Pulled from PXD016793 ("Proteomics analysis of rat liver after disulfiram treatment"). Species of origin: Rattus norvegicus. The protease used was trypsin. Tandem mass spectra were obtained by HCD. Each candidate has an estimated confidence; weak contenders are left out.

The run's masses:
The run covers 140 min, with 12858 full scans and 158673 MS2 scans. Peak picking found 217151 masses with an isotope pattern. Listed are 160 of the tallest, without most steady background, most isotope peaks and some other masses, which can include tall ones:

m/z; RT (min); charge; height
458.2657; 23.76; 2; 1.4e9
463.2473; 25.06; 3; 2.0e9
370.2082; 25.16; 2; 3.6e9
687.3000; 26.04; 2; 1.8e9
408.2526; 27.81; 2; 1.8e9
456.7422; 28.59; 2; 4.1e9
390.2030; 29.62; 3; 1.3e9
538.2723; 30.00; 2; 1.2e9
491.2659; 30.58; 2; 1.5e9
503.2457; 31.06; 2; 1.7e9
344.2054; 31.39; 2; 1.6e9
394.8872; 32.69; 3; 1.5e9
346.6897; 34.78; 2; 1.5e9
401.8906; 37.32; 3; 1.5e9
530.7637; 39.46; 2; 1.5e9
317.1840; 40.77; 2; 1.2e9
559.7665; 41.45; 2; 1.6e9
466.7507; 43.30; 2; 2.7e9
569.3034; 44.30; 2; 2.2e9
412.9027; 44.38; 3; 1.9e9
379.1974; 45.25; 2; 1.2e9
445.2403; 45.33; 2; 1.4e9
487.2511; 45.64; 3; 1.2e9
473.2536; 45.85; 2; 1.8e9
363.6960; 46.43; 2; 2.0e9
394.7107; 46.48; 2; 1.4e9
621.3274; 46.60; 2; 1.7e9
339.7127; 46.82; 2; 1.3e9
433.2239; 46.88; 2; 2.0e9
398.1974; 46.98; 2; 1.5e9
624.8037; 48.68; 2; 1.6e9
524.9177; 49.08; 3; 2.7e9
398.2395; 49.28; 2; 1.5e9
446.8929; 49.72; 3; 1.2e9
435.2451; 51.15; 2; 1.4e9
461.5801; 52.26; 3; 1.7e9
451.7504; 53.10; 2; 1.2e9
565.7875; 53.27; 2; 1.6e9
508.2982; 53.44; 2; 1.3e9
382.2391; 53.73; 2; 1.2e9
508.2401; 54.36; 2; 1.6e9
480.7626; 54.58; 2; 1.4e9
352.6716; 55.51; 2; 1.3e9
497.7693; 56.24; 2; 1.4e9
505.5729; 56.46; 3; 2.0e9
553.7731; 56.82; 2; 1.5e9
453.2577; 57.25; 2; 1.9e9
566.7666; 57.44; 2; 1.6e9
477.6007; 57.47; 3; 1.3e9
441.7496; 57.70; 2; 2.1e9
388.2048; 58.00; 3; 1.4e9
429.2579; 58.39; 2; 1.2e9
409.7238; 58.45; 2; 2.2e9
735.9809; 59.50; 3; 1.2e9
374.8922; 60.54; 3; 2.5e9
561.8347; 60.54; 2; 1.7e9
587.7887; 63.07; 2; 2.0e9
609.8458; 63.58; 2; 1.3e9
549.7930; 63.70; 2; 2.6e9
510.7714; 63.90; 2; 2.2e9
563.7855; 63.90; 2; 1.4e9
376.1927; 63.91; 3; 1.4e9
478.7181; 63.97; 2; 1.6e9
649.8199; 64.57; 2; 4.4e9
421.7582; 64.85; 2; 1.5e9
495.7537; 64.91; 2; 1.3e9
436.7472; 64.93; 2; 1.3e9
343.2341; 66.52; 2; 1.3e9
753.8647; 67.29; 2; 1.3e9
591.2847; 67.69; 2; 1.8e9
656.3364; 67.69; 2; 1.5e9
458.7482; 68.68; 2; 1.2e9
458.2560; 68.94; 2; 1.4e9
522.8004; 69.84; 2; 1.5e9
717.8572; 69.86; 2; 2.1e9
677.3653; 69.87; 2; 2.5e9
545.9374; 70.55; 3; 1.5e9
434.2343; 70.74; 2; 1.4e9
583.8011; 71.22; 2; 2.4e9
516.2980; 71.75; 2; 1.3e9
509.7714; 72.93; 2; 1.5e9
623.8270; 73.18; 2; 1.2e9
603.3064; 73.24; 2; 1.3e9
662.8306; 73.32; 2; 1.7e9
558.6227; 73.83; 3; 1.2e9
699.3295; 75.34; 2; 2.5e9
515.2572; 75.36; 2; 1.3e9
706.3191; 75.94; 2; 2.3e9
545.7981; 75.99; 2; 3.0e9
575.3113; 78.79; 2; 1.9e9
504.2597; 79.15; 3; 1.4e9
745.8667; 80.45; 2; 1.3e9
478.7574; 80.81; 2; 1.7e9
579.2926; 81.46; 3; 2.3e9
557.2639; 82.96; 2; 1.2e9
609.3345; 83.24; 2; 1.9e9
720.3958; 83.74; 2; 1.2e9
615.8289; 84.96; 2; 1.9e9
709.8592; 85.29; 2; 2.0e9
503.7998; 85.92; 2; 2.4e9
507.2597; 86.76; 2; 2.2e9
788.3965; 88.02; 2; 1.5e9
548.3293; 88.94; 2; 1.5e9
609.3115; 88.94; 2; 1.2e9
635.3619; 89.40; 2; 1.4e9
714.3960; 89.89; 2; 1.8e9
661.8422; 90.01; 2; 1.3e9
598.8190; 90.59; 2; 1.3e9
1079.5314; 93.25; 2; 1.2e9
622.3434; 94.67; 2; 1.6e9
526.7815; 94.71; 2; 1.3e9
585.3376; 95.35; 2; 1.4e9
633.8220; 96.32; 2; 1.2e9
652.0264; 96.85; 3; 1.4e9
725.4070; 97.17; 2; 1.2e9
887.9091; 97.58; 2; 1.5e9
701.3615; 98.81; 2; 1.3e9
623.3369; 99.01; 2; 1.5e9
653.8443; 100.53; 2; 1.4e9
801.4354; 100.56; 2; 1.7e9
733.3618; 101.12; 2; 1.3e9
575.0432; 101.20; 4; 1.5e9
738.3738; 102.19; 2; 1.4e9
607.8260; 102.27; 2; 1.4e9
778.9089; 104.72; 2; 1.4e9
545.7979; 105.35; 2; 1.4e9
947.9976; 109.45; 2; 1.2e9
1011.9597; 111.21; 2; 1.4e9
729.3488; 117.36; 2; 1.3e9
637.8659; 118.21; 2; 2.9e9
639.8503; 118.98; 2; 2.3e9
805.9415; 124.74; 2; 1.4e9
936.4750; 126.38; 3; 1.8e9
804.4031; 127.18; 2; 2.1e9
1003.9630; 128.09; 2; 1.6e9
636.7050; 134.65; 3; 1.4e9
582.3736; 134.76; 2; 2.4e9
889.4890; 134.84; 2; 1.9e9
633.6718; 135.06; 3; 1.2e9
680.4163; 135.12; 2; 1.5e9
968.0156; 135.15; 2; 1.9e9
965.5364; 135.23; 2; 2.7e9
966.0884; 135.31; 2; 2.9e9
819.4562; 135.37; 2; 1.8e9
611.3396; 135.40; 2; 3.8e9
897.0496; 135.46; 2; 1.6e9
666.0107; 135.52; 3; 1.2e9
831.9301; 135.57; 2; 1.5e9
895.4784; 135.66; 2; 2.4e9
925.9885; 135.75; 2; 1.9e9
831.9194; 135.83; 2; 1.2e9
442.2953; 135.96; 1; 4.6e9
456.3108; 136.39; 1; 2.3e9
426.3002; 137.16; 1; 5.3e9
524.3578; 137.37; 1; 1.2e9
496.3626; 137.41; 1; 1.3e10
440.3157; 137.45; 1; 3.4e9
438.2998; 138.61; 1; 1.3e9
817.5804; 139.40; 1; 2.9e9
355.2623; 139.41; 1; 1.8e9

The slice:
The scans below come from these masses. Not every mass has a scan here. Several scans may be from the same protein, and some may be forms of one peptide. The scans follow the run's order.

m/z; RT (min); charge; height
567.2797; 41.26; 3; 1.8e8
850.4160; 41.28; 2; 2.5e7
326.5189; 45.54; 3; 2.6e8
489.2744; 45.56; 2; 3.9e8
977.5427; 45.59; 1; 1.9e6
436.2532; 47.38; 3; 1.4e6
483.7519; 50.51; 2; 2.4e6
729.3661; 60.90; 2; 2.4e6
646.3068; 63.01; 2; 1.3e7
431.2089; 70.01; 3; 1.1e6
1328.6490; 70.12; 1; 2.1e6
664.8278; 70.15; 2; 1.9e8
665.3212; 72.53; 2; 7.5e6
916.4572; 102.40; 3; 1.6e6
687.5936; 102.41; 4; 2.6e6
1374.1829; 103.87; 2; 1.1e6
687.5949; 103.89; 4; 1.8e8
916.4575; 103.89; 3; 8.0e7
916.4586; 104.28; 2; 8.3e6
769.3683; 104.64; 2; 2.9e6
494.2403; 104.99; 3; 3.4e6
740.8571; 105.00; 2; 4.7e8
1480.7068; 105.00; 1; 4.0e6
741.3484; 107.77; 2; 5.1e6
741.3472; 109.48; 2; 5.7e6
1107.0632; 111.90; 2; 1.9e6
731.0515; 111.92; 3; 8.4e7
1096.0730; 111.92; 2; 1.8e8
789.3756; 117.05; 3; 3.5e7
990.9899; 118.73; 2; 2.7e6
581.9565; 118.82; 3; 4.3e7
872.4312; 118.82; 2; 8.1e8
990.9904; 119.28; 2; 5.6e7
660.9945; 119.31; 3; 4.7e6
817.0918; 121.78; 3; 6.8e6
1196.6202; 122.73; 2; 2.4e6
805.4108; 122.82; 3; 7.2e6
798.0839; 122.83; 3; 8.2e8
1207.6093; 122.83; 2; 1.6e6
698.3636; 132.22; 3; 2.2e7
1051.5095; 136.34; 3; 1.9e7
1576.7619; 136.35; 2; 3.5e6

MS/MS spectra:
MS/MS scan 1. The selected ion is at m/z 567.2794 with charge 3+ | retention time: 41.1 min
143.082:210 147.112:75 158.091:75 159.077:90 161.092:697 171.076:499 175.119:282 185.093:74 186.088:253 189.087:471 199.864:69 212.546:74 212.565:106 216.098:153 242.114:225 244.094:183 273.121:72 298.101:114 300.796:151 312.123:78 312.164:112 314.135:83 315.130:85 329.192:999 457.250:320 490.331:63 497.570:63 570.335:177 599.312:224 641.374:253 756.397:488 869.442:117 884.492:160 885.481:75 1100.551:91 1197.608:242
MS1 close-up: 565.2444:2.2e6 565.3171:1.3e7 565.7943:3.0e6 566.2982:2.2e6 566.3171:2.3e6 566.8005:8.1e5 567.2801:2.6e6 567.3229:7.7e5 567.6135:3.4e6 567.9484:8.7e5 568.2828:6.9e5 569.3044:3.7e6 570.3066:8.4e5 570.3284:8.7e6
Hits:
* TSANEPSEKDALQPGR	99%
Matched peaks: [(158.091, "y1-NH3"), (159.077, "int SA"), (161.092, "a2"), (171.076, "b2-H2O"), (175.119, "y1"), (185.093, "int PS"), (186.088, "int AN"), (189.087, "b2"), (216.098, "int NE-CO"), (242.114, "b3-H2O"), (244.094, "int NE"), (273.121, "int SAN"), (312.164, "y3-NH3"), (314.135, "int EPS"), (315.130, "int ANE"), (329.192, "y3"), (457.250, "y4"), (570.335, "y5"), (599.312, "y11++"), (641.374, "y6"), (756.397, "y7"), (884.492, "y8"), (1197.608, "y11")]

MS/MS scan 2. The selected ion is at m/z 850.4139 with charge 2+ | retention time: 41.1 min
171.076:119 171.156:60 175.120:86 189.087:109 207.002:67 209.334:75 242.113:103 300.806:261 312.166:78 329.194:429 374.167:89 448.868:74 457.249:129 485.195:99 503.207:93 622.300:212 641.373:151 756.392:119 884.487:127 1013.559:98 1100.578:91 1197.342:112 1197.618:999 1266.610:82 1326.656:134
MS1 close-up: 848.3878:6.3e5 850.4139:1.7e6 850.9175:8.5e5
Same neutral mass as scan 1, in a different charge state and at about the same time. Recurring here: scan 1's b2, y1, y3, y4, y6, y7, y8 and y11.
Hits:
* TSANEPSEKDALQPGR	99%
Matched peaks: [(171.076, "b2-H2O"), (175.120, "y1"), (189.087, "b2"), (242.113, "b3-H2O"), (312.166, "y3-NH3"), (329.194, "y3"), (374.167, "b4"), (457.249, "y4"), (485.195, "b5-H2O"), (503.207, "b5"), (622.300, "b12++"), (641.373, "y6"), (756.392, "y7"), (884.487, "y8"), (1100.578, "y10"), (1197.618, "y11"), (1326.656, "y12")]

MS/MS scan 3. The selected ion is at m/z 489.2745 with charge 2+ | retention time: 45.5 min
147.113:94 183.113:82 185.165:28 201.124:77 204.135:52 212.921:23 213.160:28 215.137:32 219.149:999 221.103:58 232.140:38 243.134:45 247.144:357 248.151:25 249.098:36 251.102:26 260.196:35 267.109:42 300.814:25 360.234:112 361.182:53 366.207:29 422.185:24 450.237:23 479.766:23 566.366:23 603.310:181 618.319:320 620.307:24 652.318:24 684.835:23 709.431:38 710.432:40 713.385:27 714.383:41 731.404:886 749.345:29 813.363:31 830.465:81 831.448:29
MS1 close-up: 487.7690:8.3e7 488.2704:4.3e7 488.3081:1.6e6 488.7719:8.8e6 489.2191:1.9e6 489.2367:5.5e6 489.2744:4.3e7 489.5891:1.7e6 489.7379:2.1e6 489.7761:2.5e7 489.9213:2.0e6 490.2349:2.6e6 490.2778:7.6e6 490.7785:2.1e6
Hits:
* FVLEEGRK	98%
Matched peaks: [(147.113, "y1"), (185.165, "int VL-CO"), (213.160, "int VL"), (215.137, "int LE-CO"), (219.149, "a2"), (243.134, "int LE"), (247.144, "b2"), (360.234, "b3"), (366.207, "y6++"), (618.319, "b5"), (713.385, "y6-H2O"), (714.383, "y6-NH3"), (731.404, "y6"), (830.465, "y7"), (831.448, "b7")]

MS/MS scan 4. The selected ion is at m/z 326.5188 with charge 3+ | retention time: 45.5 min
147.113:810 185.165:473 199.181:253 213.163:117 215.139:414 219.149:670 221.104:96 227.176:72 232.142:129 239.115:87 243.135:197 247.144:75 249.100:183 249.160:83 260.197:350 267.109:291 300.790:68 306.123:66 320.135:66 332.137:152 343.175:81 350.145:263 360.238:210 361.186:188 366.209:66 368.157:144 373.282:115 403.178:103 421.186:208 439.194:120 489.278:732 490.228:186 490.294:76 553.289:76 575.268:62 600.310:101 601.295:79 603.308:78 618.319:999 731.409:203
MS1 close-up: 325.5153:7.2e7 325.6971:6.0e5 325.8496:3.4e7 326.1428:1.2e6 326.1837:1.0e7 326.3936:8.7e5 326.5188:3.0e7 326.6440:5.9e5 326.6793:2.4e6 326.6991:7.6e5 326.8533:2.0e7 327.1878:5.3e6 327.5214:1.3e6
The same neutral mass as scan 3, at another charge and at about the same time. Shared peaks include scan 3's b2, b5, y1, y6 and y6++.
Hits:
* FVLEEGRK	98%
Matched peaks: [(147.113, "y1"), (185.165, "int VL-CO"), (213.163, "int VL"), (215.139, "int LE-CO"), (219.149, "a2"), (243.135, "int LE"), (247.144, "b2"), (343.175, "int EGR"), (360.238, "y3"), (366.209, "y6++"), (489.278, "b4"), (600.310, "b5-H2O"), (601.295, "y5-NH3"), (618.319, "b5"), (731.409, "y6")]

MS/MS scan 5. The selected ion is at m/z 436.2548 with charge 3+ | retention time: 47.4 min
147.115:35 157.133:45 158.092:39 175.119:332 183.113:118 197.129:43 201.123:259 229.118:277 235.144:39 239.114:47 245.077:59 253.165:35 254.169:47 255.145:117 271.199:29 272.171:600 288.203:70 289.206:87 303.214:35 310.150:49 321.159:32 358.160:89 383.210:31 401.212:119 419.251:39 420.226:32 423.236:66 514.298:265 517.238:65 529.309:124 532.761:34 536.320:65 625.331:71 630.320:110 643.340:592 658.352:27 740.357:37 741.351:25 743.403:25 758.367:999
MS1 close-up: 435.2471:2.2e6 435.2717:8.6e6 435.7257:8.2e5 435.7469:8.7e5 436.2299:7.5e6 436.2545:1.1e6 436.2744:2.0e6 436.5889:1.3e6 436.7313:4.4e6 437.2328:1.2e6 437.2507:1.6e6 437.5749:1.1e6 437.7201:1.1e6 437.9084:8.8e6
Hits:
* THAIIIEPEKR	99%
Matched peaks: [(158.092, "y1-NH3"), (175.119, "y1"), (239.114, "b2"), (303.214, "y2"), (310.150, "b3"), (423.236, "b4"), (529.309, "y4"), (536.320, "b5"), (658.352, "y5")]

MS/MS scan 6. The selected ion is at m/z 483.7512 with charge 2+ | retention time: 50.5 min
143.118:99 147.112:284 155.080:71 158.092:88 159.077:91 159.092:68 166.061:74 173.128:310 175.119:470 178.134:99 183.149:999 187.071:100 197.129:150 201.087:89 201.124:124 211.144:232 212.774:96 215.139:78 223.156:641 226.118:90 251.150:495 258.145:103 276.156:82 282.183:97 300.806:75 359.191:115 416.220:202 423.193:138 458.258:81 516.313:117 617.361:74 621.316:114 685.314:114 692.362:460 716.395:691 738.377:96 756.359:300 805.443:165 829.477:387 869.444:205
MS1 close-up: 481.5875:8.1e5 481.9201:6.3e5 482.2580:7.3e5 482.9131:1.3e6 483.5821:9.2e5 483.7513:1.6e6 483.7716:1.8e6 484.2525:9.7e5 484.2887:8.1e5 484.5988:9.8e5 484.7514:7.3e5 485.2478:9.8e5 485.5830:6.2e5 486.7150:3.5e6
Hits:
* PIAYVM[+15.9949]EK	99%
Matched peaks: [(147.112, "y1"), (183.149, "a2"), (211.144, "b2"), (258.145, "y2-H2O"), (276.156, "y2"), (282.183, "b3"), (359.191, "y3-CH4SO"), (423.193, "y3"), (458.258, "y4-CH4SO"), (685.314, "y5"), (692.362, "y6-CH4SO"), (756.359, "y6"), (805.443, "y7-CH4SO"), (869.444, "y7")]

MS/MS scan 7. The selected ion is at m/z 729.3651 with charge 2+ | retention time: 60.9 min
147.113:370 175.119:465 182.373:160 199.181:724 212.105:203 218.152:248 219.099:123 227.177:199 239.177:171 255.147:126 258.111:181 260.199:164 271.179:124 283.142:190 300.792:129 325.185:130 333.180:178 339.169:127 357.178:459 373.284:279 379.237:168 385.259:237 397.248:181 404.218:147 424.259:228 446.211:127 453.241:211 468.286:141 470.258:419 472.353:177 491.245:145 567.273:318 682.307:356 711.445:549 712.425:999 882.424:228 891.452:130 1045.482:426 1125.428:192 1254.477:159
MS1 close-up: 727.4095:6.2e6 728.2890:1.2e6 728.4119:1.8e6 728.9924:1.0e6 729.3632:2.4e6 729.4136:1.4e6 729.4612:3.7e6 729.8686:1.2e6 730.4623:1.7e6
Hits:
* KGNIYSIN[+0.9840]EGYAK	99%
Matched peaks: [(147.113, "y1"), (218.152, "y2"), (283.142, "b3-NH3"), (567.273, "y5"), (682.307, "y6"), (882.424, "y8"), (891.452, "b8"), (1045.482, "y9")]

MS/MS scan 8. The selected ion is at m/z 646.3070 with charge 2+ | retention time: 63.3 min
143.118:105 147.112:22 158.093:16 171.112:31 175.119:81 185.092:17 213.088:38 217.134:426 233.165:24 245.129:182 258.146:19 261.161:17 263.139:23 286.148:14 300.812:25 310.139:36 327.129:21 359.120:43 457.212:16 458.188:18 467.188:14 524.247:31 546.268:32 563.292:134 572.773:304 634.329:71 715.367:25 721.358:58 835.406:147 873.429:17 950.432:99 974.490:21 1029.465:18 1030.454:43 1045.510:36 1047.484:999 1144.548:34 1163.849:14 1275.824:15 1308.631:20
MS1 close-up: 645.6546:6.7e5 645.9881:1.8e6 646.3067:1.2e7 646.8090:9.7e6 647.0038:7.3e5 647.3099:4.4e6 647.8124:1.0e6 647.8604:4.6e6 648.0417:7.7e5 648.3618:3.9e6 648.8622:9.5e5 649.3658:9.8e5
Hits:
* FPPDNSAPYGAR	99%
Matched peaks: [(158.093, "y1-NH3"), (175.119, "y1"), (185.092, "int PD-CO"), (213.088, "int PD"), (217.134, "a2"), (245.129, "b2"), (286.148, "y3-NH3"), (310.139, "int PPD"), (327.129, "int PDN"), (457.212, "b4"), (524.247, "y10++"), (546.268, "y5-NH3"), (563.292, "y5"), (572.773, "y11++"), (634.329, "y6"), (721.358, "y7"), (835.406, "y8"), (950.432, "y9"), (1029.465, "y10-H2O"), (1030.454, "y10-NH3"), (1047.484, "y10"), (1144.548, "y11")]

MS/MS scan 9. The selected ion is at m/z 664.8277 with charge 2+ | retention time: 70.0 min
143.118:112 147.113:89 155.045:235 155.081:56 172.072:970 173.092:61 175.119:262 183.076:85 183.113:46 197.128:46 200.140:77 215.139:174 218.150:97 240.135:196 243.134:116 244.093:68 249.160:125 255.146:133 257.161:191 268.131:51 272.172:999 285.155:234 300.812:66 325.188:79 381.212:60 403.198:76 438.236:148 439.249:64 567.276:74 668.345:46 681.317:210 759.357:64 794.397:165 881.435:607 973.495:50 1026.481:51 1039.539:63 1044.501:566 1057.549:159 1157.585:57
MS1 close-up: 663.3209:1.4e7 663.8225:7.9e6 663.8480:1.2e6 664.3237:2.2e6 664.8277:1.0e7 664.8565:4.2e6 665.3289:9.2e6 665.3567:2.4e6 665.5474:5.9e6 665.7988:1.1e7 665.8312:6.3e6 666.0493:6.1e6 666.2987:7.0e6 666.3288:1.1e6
Compared with scan 7, the neutral mass is about 129.07 Da lighter. The peaks in common include scan 7's y1, y2 and y5.
Hits:
* GNIYSINEGYAK	99%
Matched peaks: [(147.113, "y1"), (155.045, "b2-NH3"), (172.072, "b2"), (200.140, "y2-H2O"), (218.150, "y2"), (244.093, "int NE"), (257.161, "a3"), (268.131, "b3-NH3"), (285.155, "b3"), (381.212, "y3"), (438.236, "y4"), (567.276, "y5"), (681.317, "y6"), (794.397, "y7"), (881.435, "y8"), (1026.481, "y9-H2O"), (1044.501, "y9"), (1157.585, "y10")]

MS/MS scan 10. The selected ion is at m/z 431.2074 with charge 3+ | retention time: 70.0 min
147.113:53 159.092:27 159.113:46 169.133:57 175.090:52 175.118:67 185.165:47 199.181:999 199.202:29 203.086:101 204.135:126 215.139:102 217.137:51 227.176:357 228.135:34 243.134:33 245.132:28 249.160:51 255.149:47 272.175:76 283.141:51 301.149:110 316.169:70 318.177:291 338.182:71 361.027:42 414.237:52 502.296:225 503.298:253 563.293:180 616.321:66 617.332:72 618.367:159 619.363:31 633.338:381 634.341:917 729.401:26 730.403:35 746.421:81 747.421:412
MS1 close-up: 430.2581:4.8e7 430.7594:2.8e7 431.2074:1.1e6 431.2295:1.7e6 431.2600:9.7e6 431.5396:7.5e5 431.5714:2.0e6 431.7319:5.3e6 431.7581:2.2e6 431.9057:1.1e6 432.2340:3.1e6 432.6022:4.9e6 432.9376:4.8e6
Same neutral mass as scan 8, in a different charge state, but 7 min later. Recurring here: that scan's b2, y1, y5 and y6.
Hits:
* FPPDNSAPYGAR	90%
Matched peaks: [(175.118, "y1"), (217.137, "a2"), (245.132, "b2"), (563.293, "y5"), (634.341, "y6")]

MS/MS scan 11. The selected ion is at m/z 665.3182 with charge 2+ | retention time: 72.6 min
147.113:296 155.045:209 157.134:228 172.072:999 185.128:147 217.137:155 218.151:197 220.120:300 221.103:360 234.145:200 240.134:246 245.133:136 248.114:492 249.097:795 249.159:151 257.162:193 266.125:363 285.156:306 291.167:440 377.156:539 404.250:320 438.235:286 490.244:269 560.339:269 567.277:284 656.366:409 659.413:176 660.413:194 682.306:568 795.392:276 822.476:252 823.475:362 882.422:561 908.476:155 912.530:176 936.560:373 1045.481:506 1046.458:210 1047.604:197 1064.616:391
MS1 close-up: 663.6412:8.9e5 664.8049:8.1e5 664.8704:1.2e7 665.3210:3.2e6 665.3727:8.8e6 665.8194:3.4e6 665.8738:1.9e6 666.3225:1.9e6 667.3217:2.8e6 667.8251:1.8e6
Against scan 9, this peptide measures about 0.98 Da heavier. Shared peaks include that scan's b2, b3, y1, y2, y4 and y5. Shifted by that mass: that scan's y6 to 682.306, y7 to 795.392, y8 to 882.422, y9 to 1045.481.
Hits:
* GNIYSIN[+0.9840]EGYAK	99%
Matched peaks: [(147.113, "y1"), (155.045, "b2-NH3"), (172.072, "b2"), (218.151, "y2"), (257.162, "a3"), (285.156, "b3"), (438.235, "y4"), (567.277, "y5"), (682.306, "y6"), (795.392, "y7"), (882.422, "y8"), (1045.481, "y9")]

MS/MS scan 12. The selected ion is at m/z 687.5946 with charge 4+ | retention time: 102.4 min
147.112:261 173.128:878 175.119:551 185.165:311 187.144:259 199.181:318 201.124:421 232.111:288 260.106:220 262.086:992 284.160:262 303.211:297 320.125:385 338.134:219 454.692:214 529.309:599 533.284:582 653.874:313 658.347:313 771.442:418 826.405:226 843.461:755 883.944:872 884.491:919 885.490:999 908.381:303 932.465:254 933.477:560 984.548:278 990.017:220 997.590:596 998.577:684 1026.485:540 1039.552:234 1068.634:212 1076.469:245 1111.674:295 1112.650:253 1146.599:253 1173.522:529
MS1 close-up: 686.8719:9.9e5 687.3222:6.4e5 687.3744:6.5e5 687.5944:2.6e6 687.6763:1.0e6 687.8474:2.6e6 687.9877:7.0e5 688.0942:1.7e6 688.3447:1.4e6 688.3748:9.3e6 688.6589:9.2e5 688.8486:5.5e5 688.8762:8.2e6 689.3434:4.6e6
Compared with scan 5, the neutral mass is about 1440.61 Da heavier. Shared peaks include scan 5's y1, y2, y4 and y5.
Hits:
* SSYATC[+57.0215]VLVSEEDTHAIIIEPEKR	99%
Matched peaks: [(175.119, "y1"), (303.211, "y2"), (320.125, "b3-H2O"), (338.134, "b3"), (529.309, "y4"), (653.874, "y11++"), (658.347, "y5"), (771.442, "y6"), (883.944, "y15++"), (933.477, "y16++"), (990.017, "y17++"), (997.590, "y8"), (1039.552, "y18++"), (1068.634, "y9")]

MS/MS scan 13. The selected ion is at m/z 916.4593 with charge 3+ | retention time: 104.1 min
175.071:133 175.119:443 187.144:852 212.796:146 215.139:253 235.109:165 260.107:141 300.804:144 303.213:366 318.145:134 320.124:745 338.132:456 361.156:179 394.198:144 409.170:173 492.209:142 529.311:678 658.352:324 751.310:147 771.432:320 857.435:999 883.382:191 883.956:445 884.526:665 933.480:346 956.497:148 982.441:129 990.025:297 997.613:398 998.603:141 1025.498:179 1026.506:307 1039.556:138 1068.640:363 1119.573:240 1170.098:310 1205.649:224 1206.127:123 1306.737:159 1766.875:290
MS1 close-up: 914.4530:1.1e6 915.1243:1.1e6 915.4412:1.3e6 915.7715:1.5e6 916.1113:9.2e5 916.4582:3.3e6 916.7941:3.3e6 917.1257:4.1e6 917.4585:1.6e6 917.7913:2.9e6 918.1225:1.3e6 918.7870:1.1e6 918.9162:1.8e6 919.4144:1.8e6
Same neutral mass as scan 12, in a different charge state, but 2 min later. Recurring here: that scan's y5, y6, y8, y9, y15++, y16++, y17++ and y18++.
Hits:
* SSYATC[+57.0215]VLVSEEDTHAIIIEPEKR	99%
Matched peaks: [(175.071, "b2"), (175.119, "y1"), (235.109, "int YA"), (260.107, "int C[+57.0215]V"), (303.213, "y2"), (320.124, "b3-H2O"), (338.132, "b3"), (361.156, "int TC[+57.0215]V"), (409.170, "b4"), (492.209, "b5-H2O"), (529.311, "y4"), (658.352, "y5"), (751.310, "b7-H2O"), (771.432, "y6"), (883.956, "y15++"), (884.526, "y7"), (933.480, "y16++"), (990.025, "y17++"), (997.613, "y8"), (1039.556, "y18++"), (1068.640, "y9"), (1119.573, "y19++"), (1170.098, "y20++"), (1306.737, "y11"), (1766.875, "y15")]

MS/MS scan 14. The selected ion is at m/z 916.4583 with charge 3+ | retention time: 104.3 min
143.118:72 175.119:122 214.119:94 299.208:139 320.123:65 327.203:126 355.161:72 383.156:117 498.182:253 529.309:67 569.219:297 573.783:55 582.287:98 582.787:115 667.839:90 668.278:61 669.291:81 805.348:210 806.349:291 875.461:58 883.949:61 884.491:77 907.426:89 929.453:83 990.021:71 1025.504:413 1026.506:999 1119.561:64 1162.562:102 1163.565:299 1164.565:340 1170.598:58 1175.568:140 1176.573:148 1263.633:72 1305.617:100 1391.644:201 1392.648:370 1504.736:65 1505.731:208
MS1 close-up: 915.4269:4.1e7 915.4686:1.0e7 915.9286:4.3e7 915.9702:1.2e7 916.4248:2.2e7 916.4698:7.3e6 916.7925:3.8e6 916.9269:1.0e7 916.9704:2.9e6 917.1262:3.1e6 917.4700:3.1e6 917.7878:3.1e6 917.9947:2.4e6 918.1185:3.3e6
Same precursor as scan 13 and at about the same time. Recurring here: that scan's y1, y4, y15++ and y17++.
Hits:
* SSYATC[+57.0215]VLVSEEDTHAIIIEPEKR	60%
Matched peaks: [(175.119, "y1"), (320.123, "b3-H2O"), (529.309, "y4"), (883.949, "y15++"), (990.021, "y17++")]

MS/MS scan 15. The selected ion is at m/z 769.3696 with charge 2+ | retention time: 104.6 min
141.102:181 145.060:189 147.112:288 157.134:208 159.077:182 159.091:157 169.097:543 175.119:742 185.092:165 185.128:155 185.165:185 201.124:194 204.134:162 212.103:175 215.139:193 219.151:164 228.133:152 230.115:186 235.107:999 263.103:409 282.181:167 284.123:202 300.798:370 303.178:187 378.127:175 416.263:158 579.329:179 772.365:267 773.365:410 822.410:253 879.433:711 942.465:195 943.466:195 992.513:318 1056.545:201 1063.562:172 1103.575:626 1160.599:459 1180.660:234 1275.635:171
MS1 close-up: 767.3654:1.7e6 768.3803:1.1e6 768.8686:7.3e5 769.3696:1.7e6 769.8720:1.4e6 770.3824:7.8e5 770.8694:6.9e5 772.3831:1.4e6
Hits:
* DFDPAINE[+57.0215]YIQR	75%
Matched peaks: [(141.102, "int PA-CO"), (157.134, "int AI-CO"), (169.097, "int PA"), (175.119, "y1"), (185.128, "int AI"), (228.133, "int IN"), (235.107, "a2"), (263.103, "b2"), (282.181, "int PAI"), (284.123, "int DPA"), (303.178, "y2"), (378.127, "b3"), (416.263, "y3"), (579.329, "y4"), (879.433, "y6"), (992.513, "y7"), (1063.562, "y8"), (1160.599, "y9"), (1275.635, "y10")]

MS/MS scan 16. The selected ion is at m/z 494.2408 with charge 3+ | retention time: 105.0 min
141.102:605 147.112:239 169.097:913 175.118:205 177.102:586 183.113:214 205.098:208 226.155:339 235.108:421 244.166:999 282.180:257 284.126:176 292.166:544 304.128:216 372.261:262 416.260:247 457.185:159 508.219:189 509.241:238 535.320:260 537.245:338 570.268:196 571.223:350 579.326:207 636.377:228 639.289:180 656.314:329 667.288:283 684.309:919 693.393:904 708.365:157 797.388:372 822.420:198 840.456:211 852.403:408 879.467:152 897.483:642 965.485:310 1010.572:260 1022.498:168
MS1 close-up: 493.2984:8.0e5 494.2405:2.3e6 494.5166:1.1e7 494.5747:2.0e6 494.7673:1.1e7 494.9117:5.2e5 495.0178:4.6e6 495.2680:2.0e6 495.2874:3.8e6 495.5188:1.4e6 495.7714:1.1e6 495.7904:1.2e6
Hits:
* DFDPAINEYIQR	90%
Matched peaks: [(175.118, "y1"), (235.108, "a2"), (416.260, "y3"), (579.326, "y4"), (708.365, "y5"), (822.420, "y6")]
Probable co-eluting peptide: LNDGHFIPALGFGTYKPK, 4+, precursor 494.52. Ions: y1 147.112, y2 244.166, y3 372.261, y4 535.320, b6 684.309, y6 693.393, b7 797.388, y7 840.456, y8 897.483, b9 965.485

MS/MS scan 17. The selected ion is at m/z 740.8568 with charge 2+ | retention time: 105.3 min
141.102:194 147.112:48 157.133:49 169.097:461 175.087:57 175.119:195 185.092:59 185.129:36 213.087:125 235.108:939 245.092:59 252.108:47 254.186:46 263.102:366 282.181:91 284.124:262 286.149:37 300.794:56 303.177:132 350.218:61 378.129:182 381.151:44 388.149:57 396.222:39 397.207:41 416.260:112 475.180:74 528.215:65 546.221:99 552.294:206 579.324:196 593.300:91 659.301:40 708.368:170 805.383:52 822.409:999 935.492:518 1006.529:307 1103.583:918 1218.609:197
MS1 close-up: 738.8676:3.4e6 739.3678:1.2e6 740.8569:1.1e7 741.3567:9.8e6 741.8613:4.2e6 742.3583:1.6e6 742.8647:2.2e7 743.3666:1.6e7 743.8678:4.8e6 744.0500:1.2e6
Same neutral mass as scan 16, at another charge and at about the same time. Recurring here: scan 16's y1, y3, y4, y5 and y6.
Hits:
* DFDPAINEYIQR	99%
Matched peaks: [(141.102, "int PA-CO"), (157.133, "int AI-CO"), (169.097, "int PA"), (175.119, "y1"), (185.092, "int DP-CO"), (185.129, "int AI"), (213.087, "int DP"), (235.108, "a2"), (245.092, "b2-H2O"), (263.102, "b2"), (282.181, "int PAI"), (284.124, "int DPA"), (286.149, "y2-NH3"), (303.177, "y2"), (378.129, "b3"), (396.222, "int PAIN"), (397.207, "int DPAI"), (416.260, "y3"), (475.180, "b4"), (546.221, "b5"), (552.294, "y9++"), (579.324, "y4"), (659.301, "b6"), (708.368, "y5"), (805.383, "y6-NH3"), (822.409, "y6"), (935.492, "y7"), (1006.529, "y8"), (1103.583, "y9"), (1218.609, "y10")]

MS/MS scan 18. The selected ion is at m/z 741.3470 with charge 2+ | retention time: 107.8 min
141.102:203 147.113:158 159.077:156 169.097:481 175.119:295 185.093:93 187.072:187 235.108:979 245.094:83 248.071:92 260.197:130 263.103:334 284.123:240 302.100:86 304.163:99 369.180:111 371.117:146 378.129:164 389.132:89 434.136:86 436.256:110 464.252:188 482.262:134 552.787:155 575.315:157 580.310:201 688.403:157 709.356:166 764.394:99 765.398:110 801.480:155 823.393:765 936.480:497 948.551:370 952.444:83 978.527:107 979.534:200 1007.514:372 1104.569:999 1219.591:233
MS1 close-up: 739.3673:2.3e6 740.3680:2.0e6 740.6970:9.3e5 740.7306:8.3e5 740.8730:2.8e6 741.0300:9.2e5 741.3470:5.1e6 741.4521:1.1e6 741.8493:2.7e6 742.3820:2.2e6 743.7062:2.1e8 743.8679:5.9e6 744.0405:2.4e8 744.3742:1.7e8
Relative to scan 16, this peptide measures about 0.98 Da heavier. The peaks in common include that scan's y1. Shifted by that mass: scan 16's y4 to 580.310, y5 to 709.356, y6 to 823.393.
Hits:
* DFDPAINEYIQ[+0.9840]R	99%
Matched peaks: [(141.102, "int PA-CO"), (169.097, "int PA"), (175.119, "y1"), (235.108, "a2"), (245.094, "b2-H2O"), (263.103, "b2"), (284.123, "int DPA"), (304.163, "y2"), (378.129, "b3"), (552.787, "y9++"), (580.310, "y4"), (709.356, "y5"), (823.393, "y6"), (936.480, "y7"), (1007.514, "y8"), (1104.569, "y9"), (1219.591, "y10")]

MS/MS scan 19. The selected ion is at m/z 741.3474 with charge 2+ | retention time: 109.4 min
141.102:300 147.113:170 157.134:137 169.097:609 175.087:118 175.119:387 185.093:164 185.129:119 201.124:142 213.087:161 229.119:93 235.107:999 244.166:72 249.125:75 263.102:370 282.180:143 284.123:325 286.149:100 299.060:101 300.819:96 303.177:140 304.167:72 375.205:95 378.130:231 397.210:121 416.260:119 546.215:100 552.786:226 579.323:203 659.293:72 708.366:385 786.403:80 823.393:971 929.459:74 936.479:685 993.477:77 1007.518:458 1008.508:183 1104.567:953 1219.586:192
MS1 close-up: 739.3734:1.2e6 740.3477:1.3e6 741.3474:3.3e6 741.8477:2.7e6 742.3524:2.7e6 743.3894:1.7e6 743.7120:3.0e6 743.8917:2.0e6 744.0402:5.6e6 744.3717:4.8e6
The same precursor as scan 18, but 2 min later. A modification may sit on another residue here, which would move the fragments between the two sites. Shared peaks include that scan's b3, y1, y6, y7, y8, y9, y9++ and y10.
Hits:
* DFDPAIN[+0.9840]EYIQR	99%
Matched peaks: [(141.102, "int PA-CO"), (157.134, "int AI-CO"), (169.097, "int PA"), (175.119, "y1"), (185.093, "int DP-CO"), (185.129, "int AI"), (201.124, "int IN[+0.9840]-CO"), (213.087, "int DP"), (229.119, "int IN[+0.9840]"), (235.107, "a2"), (263.102, "b2"), (282.180, "int PAI"), (284.123, "int DPA"), (286.149, "y2-NH3"), (303.177, "y2"), (378.130, "b3"), (397.210, "int DPAI"), (416.260, "y3"), (546.215, "b5"), (552.786, "y9++"), (579.323, "y4"), (708.366, "y5"), (823.393, "y6"), (936.479, "y7"), (1007.518, "y8"), (1104.567, "y9"), (1219.586, "y10")]

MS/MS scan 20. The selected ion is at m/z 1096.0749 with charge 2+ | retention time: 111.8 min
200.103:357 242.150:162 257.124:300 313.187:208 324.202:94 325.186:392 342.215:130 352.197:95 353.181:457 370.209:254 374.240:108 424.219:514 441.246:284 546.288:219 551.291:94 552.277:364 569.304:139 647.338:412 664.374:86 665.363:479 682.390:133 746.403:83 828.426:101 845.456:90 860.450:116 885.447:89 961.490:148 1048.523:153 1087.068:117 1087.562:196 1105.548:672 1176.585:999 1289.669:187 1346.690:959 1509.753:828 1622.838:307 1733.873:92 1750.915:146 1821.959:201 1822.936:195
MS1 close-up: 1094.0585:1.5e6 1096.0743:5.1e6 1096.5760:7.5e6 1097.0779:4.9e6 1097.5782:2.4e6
Hits:
* QAGIAQLYGIAGSTNVTGDQVK	99%
Matched peaks: [(200.103, "b2"), (242.150, "int QL"), (257.124, "b3"), (313.187, "int IAQ"), (342.215, "a4"), (352.197, "b4-H2O"), (353.181, "b4-NH3"), (370.209, "b4"), (374.240, "y3"), (424.219, "b5-NH3"), (441.246, "b5"), (546.288, "y5"), (551.291, "b6-H2O"), (552.277, "b6-NH3"), (569.304, "b6"), (647.338, "y6"), (664.374, "b7-H2O"), (665.363, "b7-NH3"), (682.390, "b7"), (746.403, "y7"), (828.426, "b8-NH3"), (845.456, "b8"), (860.450, "y8"), (885.447, "b9-NH3"), (961.490, "y9"), (1048.523, "y10"), (1087.068, "prec-H2O++"), (1087.562, "prec-NH3++"), (1105.548, "y11"), (1176.585, "y12"), (1289.669, "y13"), (1346.690, "y14"), (1509.753, "y15"), (1622.838, "y16"), (1733.873, "y17-NH3")]

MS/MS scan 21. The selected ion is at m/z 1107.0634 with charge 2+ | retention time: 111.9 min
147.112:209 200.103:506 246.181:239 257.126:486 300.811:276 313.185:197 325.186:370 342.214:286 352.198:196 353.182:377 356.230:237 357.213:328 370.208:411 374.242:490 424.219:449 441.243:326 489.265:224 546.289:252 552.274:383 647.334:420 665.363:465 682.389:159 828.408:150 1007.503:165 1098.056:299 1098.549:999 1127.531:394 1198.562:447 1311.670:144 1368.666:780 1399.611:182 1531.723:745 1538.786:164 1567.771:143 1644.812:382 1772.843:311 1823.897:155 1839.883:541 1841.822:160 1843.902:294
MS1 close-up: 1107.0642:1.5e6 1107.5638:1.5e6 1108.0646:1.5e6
Hits: not identified

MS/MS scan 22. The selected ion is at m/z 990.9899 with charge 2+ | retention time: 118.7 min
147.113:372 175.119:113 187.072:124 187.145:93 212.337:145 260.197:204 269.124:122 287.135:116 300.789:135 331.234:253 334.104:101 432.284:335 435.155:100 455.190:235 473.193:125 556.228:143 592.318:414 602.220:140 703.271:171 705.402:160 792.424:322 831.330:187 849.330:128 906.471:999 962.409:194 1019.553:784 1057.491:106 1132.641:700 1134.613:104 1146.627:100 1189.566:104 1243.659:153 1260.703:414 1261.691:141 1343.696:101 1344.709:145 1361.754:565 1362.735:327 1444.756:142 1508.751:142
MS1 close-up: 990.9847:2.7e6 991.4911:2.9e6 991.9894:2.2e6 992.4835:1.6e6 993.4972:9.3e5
Hits:
* AGGTGEM[+15.9949]TQLLNSLC[+57.0215]TAIK	99%
Matched peaks: [(147.113, "y1"), (187.072, "int GE"), (260.197, "y2"), (269.124, "b4-H2O"), (287.135, "b4"), (331.234, "y3"), (432.284, "y4"), (435.155, "int TGEM[+15.9949]"), (455.190, "b6-H2O"), (473.193, "b6"), (592.318, "y5"), (602.220, "b7-H2O"), (703.271, "b8-H2O"), (705.402, "y6"), (792.424, "y7"), (831.330, "b9-H2O"), (849.330, "b9"), (906.471, "y8"), (962.409, "b10"), (1019.553, "y9"), (1057.491, "b11-H2O"), (1132.641, "y10"), (1189.566, "b12"), (1243.659, "y11-NH3"), (1260.703, "y11"), (1344.709, "y12-NH3"), (1361.754, "y12"), (1508.751, "y13")]

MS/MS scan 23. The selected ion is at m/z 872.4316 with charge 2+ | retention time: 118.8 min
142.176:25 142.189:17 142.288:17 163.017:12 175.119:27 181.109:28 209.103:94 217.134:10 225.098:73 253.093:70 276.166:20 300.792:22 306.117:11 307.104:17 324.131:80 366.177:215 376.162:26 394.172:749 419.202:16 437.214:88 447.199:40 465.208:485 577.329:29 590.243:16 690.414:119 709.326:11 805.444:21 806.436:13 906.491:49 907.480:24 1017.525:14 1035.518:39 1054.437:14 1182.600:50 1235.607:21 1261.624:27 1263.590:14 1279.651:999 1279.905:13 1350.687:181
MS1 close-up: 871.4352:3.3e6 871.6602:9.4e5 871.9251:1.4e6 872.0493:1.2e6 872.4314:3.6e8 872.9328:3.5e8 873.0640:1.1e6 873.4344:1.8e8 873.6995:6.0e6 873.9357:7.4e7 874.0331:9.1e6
Hits:
* [+42.0106]-VDHAPFETDISTLTR	99%
Matched peaks: [(175.119, "y1"), (181.109, "int HA-CO"), (209.103, "int HA"), (225.098, "int DH-CO"), (253.093, "int DH"), (276.166, "y2"), (324.131, "int DHA"), (366.177, "a3"), (376.162, "b3-H2O"), (394.172, "b3"), (437.214, "a4"), (447.199, "b4-H2O"), (465.208, "b4"), (577.329, "y5"), (590.243, "int PFETD"), (690.414, "y6"), (709.326, "b6"), (805.444, "y7"), (906.491, "y8"), (1017.525, "y9-H2O"), (1054.437, "b9"), (1182.600, "y10"), (1279.651, "y11"), (1350.687, "y12")]

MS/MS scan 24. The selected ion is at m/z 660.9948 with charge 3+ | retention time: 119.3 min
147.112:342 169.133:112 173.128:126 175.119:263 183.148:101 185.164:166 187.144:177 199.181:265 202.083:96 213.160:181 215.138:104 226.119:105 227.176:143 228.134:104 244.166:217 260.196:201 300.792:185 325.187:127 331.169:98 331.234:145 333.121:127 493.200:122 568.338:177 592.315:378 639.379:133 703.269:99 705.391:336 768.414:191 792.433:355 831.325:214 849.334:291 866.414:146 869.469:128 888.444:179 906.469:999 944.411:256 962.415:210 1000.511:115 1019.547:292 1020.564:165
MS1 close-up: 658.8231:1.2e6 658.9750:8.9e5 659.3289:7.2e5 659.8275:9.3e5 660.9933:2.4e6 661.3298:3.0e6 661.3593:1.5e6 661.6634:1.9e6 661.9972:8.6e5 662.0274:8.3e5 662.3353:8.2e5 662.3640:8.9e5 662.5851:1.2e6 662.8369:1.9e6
The same neutral mass as scan 22, at another charge. The peaks in common include scan 22's y1, y2, y3, y5, y6, y7, y8 and y9.
Hits:
* AGGTGEM[+15.9949]TQLLNSLC[+57.0215]TAIK	99%
Matched peaks: [(147.112, "y1"), (199.181, "int LL-CO"), (202.083, "int NS"), (227.176, "int LL"), (228.134, "int LN"), (260.196, "y2"), (331.234, "y3"), (333.121, "int C[+57.0215]TA"), (592.315, "y5"), (703.269, "b8-H2O"), (705.391, "y6"), (792.433, "y7"), (831.325, "b9-H2O"), (849.334, "b9"), (888.444, "y8-H2O"), (906.469, "y8"), (944.411, "b10-H2O"), (962.415, "b10"), (1019.547, "y9")]

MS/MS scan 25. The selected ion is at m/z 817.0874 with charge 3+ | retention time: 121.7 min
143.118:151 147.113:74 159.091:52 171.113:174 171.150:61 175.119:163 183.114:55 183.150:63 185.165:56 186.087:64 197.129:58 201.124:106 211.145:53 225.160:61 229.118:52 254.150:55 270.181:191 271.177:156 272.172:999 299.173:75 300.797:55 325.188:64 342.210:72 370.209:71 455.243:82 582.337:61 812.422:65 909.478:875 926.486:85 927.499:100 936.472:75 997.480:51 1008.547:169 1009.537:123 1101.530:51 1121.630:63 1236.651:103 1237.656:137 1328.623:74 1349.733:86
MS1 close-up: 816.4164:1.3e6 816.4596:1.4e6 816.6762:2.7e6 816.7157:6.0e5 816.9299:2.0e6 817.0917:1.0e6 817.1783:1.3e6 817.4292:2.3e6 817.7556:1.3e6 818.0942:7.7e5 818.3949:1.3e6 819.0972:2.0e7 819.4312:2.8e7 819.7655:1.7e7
Hits:
* AGGLATTGNEDILDIVPTEIH[+57.0215]QK	70%
Matched peaks: [(147.113, "y1"), (186.087, "b3"), (271.177, "a4"), (299.173, "b4"), (342.210, "a5"), (370.209, "b5"), (455.243, "y7++"), (582.337, "y4"), (812.422, "y6"), (909.478, "y7"), (1008.547, "y8"), (1121.630, "y9"), (1236.651, "y10"), (1237.656, "y10 isotope"), (1328.623, "b14"), (1349.733, "y11")]

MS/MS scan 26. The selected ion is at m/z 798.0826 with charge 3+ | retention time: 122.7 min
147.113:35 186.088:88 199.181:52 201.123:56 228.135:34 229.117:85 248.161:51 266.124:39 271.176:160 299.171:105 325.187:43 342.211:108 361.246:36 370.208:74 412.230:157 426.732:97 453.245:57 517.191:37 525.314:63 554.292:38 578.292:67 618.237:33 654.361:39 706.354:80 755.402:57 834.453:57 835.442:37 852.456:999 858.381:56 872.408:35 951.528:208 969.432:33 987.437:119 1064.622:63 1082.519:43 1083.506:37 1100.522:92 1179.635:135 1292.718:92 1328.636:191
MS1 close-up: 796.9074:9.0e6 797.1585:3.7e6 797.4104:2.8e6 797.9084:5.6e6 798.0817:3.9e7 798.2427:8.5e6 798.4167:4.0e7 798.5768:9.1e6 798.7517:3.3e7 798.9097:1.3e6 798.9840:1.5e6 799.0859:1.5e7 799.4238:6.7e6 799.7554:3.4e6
Hits:
* AGGLATTGNEDILDIVPTEIHQK	99%
Matched peaks: [(147.113, "y1"), (186.088, "b3"), (201.123, "int DI-CO"), (228.135, "int GGL"), (229.117, "int DI"), (266.124, "int HQ"), (271.176, "a4"), (299.171, "b4"), (342.211, "a5"), (370.208, "b5"), (412.230, "y3"), (426.732, "y7++"), (453.245, "b6-H2O"), (525.314, "y4"), (554.292, "b7-H2O"), (578.292, "int PTEIH"), (654.361, "y5"), (706.354, "int PTEIHQ"), (755.402, "y6"), (834.453, "y7-H2O"), (852.456, "y7"), (872.408, "b10"), (951.528, "y8"), (969.432, "b11-H2O"), (987.437, "b11"), (1082.519, "b12-H2O"), (1100.522, "b12"), (1179.635, "y10"), (1292.718, "y11"), (1328.636, "b14")]

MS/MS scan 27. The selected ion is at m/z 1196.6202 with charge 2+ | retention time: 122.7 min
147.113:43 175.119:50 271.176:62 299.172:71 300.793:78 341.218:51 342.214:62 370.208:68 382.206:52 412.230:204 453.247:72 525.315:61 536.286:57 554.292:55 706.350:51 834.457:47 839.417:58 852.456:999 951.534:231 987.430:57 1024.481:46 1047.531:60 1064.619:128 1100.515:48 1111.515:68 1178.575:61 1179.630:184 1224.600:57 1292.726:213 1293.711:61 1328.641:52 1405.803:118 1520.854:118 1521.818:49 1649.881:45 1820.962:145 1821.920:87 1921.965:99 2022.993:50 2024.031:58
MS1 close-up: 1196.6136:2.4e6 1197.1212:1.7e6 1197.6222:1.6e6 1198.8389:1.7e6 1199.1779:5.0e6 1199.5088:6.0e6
The same neutral mass as scan 26, in a different charge state and at about the same time. The peaks in common include scan 26's b14, y1, y3, y4, y7, y8, y10 and y11.
Hits:
* AGGLATTGNEDILDIVPTEIHQK	99%
Matched peaks: [(147.113, "y1"), (271.176, "a4"), (299.172, "b4"), (342.214, "a5"), (370.208, "b5"), (412.230, "y3"), (453.247, "b6-H2O"), (525.315, "y4"), (554.292, "b7-H2O"), (706.350, "int PTEIHQ"), (834.457, "y7-H2O"), (852.456, "y7"), (951.534, "y8"), (987.430, "b11"), (1047.531, "y19++"), (1064.619, "y9"), (1100.515, "b12"), (1179.630, "y10"), (1292.726, "y11"), (1328.641, "b14"), (1405.803, "y12"), (1520.854, "y13"), (1649.881, "y14"), (1820.962, "y16"), (1921.965, "y17")]

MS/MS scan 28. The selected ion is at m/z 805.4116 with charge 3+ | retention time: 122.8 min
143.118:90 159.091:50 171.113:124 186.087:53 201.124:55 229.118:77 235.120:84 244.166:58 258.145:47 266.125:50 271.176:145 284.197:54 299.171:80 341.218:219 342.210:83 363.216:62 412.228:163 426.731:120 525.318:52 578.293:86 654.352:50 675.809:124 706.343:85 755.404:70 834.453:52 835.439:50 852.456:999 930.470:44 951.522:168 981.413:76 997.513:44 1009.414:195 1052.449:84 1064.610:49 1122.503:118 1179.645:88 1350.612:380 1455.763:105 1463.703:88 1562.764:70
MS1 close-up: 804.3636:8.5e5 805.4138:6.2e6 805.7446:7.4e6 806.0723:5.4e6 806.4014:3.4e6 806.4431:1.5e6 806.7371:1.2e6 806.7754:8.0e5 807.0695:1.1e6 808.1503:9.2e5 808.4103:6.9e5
Relative to scan 26, the neutral mass is about 21.99 Da heavier. The peaks in common include that scan's y3, y4, y5, y6, y7, y7++, y8 and y10. Moved by the same mass: that scan's b11 to 1009.414, b12 to 1122.503, b14 to 1350.612.
Hits:
* AGGLATTGNEDILDIVPTEIHQK with a sodium ion in place of a proton (+21.982 Da) (unlocalised)	90%
Matched peaks: [(143.118, "int GL-CO"), (171.113, "int GL"), (186.087, "b3"), (201.124, "int DI-CO"), (229.118, "int DI"), (258.145, "y2-NH3"), (266.125, "int HQ"), (271.176, "a4"), (299.171, "b4"), (412.228, "y3"), (426.731, "y7++"), (525.318, "y4"), (578.293, "int PTEIH"), (654.352, "y5"), (755.404, "y6"), (834.453, "y7-H2O"), (835.439, "y7-NH3"), (852.456, "y7"), (951.522, "y8"), (1009.414, "b11"), (1064.610, "y9"), (1122.503, "b12"), (1179.645, "y10"), (1350.612, "b14"), (1463.703, "b15"), (1562.764, "b16")]

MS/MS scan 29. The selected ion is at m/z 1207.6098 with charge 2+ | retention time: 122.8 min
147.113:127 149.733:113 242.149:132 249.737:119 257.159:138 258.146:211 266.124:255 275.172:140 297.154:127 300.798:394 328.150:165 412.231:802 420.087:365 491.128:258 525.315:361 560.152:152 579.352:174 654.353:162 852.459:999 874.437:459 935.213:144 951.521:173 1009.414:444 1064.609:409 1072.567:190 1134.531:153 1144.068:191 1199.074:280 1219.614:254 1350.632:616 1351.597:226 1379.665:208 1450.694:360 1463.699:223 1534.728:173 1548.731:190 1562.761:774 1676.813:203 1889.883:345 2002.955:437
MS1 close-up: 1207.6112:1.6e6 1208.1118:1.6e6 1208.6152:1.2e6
Hits:
* AGGLATTGNEDILDIVPTEIHQK with a sodium ion in place of a proton (+21.982 Da) (unlocalised)	40%
Matched peaks: [(147.113, "y1"), (242.149, "int GLA"), (257.159, "y2-H2O"), (258.146, "y2-NH3"), (266.124, "int HQ"), (275.172, "y2"), (328.150, "int PTE"), (412.231, "y3"), (525.315, "y4"), (654.353, "y5"), (852.459, "y7"), (951.521, "y8"), (1009.414, "b11"), (1064.609, "y9"), (1350.632, "b14"), (1463.699, "b15"), (1562.761, "b16"), (1889.883, "b19"), (2002.955, "b20")]

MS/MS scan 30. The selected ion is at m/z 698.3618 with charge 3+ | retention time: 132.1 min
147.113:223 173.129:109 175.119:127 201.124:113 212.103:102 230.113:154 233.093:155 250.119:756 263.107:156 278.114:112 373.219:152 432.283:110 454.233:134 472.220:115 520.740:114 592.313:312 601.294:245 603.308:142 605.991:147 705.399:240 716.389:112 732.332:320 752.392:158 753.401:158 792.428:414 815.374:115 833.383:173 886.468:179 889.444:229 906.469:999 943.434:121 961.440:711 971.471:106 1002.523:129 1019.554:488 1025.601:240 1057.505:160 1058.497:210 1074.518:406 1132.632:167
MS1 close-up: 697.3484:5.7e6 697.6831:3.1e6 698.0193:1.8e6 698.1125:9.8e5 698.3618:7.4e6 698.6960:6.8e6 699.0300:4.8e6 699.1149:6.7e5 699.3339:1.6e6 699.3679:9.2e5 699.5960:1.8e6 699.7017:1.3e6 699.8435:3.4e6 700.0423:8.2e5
Relative to scan 22, this peptide measures about 112.10 Da heavier. The peaks in common include that scan's y1, y4, y5, y6, y7, y8, y9 and y10. Moved by the same mass: scan 22's b9 to 961.440 (b10 here), b10 to 1074.518 (b11 here).
Hits:
* KAGGTGEMTQLLNSLC[+57.0215]TAIK	99%
Matched peaks: [(147.113, "y1"), (173.129, "int SL-CO"), (201.124, "int SL"), (212.103, "int TQ-H2O"), (230.113, "int TQ"), (233.093, "int MT"), (432.283, "y4"), (472.220, "b10-H2O++"), (592.313, "y5"), (601.294, "b7"), (705.399, "y6"), (732.332, "b8"), (792.428, "y7"), (815.374, "b9-H2O"), (833.383, "b9"), (889.444, "y8-NH3"), (906.469, "y8"), (943.434, "b10-H2O"), (961.440, "b10"), (1002.523, "y9-NH3"), (1019.554, "y9"), (1057.505, "b11-NH3"), (1074.518, "b11"), (1132.632, "y10")]

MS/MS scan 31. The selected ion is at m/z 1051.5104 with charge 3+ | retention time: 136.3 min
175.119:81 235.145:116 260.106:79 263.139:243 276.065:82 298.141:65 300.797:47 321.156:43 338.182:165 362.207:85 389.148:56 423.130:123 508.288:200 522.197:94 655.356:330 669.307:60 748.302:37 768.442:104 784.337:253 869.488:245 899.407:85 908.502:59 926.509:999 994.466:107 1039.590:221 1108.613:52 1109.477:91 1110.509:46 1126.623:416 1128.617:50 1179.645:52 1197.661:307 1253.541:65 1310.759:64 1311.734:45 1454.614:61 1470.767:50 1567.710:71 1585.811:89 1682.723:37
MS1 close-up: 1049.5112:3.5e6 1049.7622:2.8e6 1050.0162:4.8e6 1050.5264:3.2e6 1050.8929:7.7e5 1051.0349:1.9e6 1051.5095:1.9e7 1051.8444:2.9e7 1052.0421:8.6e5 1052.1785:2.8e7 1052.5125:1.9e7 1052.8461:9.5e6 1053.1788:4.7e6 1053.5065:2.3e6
Hits:
* YVVC[+57.0215]FDPLDGSSNIDC[+57.0215]LASIGTIFGIYR	99%
Matched peaks: [(175.119, "y1"), (235.145, "a2"), (260.106, "int VC[+57.0215]"), (263.139, "b2"), (276.065, "int DC[+57.0215]"), (321.156, "y2-NH3"), (338.182, "y2"), (362.207, "b3"), (389.148, "int IDC[+57.0215]"), (423.130, "int C[+57.0215]FD"), (508.288, "y4"), (655.356, "y5"), (669.307, "b5"), (768.442, "y6"), (784.337, "b6"), (869.488, "y7"), (908.502, "y8-H2O"), (926.509, "y8"), (994.466, "b8"), (1039.590, "y9"), (1108.613, "y10-H2O"), (1126.623, "y10"), (1179.645, "y11-H2O"), (1197.661, "y11"), (1253.541, "b11"), (1310.759, "y12"), (1454.614, "b13"), (1470.767, "y13"), (1567.710, "b14"), (1585.811, "y14"), (1682.723, "b15")]

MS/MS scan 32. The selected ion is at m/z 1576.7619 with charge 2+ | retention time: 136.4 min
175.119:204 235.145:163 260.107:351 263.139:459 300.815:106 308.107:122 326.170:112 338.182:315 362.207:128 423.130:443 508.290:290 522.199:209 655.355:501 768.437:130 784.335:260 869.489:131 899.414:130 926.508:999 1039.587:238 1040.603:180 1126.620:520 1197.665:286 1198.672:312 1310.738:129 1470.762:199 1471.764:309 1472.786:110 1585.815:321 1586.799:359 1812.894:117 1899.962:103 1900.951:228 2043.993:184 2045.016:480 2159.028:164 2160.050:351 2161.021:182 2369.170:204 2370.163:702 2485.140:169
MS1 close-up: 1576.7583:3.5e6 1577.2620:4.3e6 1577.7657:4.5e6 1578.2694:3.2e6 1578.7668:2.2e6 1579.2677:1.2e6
Same neutral mass as scan 31, in a different charge state and at about the same time. Recurring here: scan 31's y7, y8, y9, y10, y11, y12, y13 and y14.
Hits:
* YVVC[+57.0215]FDPLDGSSNIDC[+57.0215]LASIGTIFGIYR	99%
Matched peaks: [(175.119, "y1"), (235.145, "a2"), (260.107, "int VC[+57.0215]"), (263.139, "b2"), (308.107, "int C[+57.0215]F"), (326.170, "int DPL"), (338.182, "y2"), (362.207, "b3"), (423.130, "int C[+57.0215]FD"), (508.290, "y4"), (522.199, "int VC[+57.0215]FD"), (655.355, "y5"), (768.437, "y6"), (784.335, "b6"), (869.489, "y7"), (926.508, "y8"), (1039.587, "y9"), (1126.620, "y10"), (1197.665, "y11"), (1198.672, "y11 isotope"), (1310.738, "y12"), (1470.762, "y13"), (1471.764, "y13 isotope"), (1585.815, "y14"), (1899.962, "y17"), (1900.951, "y17 isotope"), (2043.993, "y19"), (2159.028, "y20"), (2369.170, "y22")]

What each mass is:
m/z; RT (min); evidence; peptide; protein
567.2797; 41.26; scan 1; TSANEPSEKDALQPGR; Fbp1
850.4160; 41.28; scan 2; TSANEPSEKDALQPGR; Fbp1
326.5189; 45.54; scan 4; FVLEEGRK; Fbp1
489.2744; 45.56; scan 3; FVLEEGRK; Fbp1
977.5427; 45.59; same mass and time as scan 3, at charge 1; FVLEEGRK; Fbp1
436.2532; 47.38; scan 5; THAIIIEPEKR; Fbp1
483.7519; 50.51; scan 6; PIAYVM[+15.9949]EK; Fbp1
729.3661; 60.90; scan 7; KGNIYSIN[+0.9840]EGYAK; Fbp1
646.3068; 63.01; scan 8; FPPDNSAPYGAR; Fbp1
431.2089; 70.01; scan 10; FPPDNSAPYGAR; Fbp1
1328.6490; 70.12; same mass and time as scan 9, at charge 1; GNIYSINEGYAK; Fbp1
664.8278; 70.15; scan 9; GNIYSINEGYAK; Fbp1
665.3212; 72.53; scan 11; GNIYSIN[+0.9840]EGYAK; Fbp1
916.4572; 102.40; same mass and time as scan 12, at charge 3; SSYATC[+57.0215]VLVSEEDTHAIIIEPEKR; Fbp1
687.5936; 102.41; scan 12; SSYATC[+57.0215]VLVSEEDTHAIIIEPEKR; Fbp1
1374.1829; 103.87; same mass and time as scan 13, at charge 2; SSYATC[+57.0215]VLVSEEDTHAIIIEPEKR; Fbp1
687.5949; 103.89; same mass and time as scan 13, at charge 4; SSYATC[+57.0215]VLVSEEDTHAIIIEPEKR; Fbp1
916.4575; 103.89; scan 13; SSYATC[+57.0215]VLVSEEDTHAIIIEPEKR; Fbp1
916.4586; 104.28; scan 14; SSYATC[+57.0215]VLVSEEDTHAIIIEPEKR (uncertain); Fbp1, if the peptide is right
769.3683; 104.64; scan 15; DFDPAINE[+57.0215]YIQR (uncertain); Fbp1, if the peptide is right
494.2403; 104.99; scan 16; DFDPAINEYIQR; Fbp1
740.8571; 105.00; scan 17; DFDPAINEYIQR; Fbp1
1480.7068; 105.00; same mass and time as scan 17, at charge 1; DFDPAINEYIQR; Fbp1
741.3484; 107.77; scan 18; DFDPAINEYIQ[+0.9840]R; Fbp1
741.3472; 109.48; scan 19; DFDPAIN[+0.9840]EYIQR; Fbp1
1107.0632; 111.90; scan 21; unassigned; -
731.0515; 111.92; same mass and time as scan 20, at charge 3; QAGIAQLYGIAGSTNVTGDQVK; Fbp1
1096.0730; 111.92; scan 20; QAGIAQLYGIAGSTNVTGDQVK; Fbp1
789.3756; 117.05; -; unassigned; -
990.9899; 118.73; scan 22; AGGTGEM[+15.9949]TQLLNSLC[+57.0215]TAIK; Fbp1
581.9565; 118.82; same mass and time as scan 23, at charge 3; [+42.0106]-VDHAPFETDISTLTR; Fbp1
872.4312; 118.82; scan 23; [+42.0106]-VDHAPFETDISTLTR; Fbp1
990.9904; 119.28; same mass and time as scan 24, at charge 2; AGGTGEM[+15.9949]TQLLNSLC[+57.0215]TAIK; Fbp1
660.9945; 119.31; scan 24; AGGTGEM[+15.9949]TQLLNSLC[+57.0215]TAIK; Fbp1
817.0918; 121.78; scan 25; AGGLATTGNEDILDIVPTEIH[+57.0215]QK (uncertain); Fbp1, if the peptide is right
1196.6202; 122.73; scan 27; AGGLATTGNEDILDIVPTEIHQK; Fbp1
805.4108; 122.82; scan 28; AGGLATTGNEDILDIVPTEIHQK + a sodium ion in place of a proton (+21.982 Da) (site open); Fbp1
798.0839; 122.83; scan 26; AGGLATTGNEDILDIVPTEIHQK; Fbp1
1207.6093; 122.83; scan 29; AGGLATTGNEDILDIVPTEIHQK, carrying a sodium ion in place of a proton (+21.982 Da) at an undetermined site (only a guess); Fbp1, if the peptide is right
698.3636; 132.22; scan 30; KAGGTGEMTQLLNSLC[+57.0215]TAIK; Fbp1
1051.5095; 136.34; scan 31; YVVC[+57.0215]FDPLDGSSNIDC[+57.0215]LASIGTIFGIYR; Fbp1
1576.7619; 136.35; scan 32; YVVC[+57.0215]FDPLDGSSNIDC[+57.0215]LASIGTIFGIYR; Fbp1

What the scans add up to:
- Scans 1, 2, 3, 4, 5, 6, 7, 8, 9, 10, 11, 12, 13, 16, 17, 18, 19, 20, 22, 23, 24, 26, 27, 28, 30, 31 and 32: 15 peptides of Fructose-1,6-bisphosphatase 1 (Fbp1, P19112). These scans cover residues 2-43, 51-72, 88-111, 114-141, 143-158, 206-230, 233-244 and 284-314 of its 363 residues. Scans 14, 15, 25 and 29 may belong here too.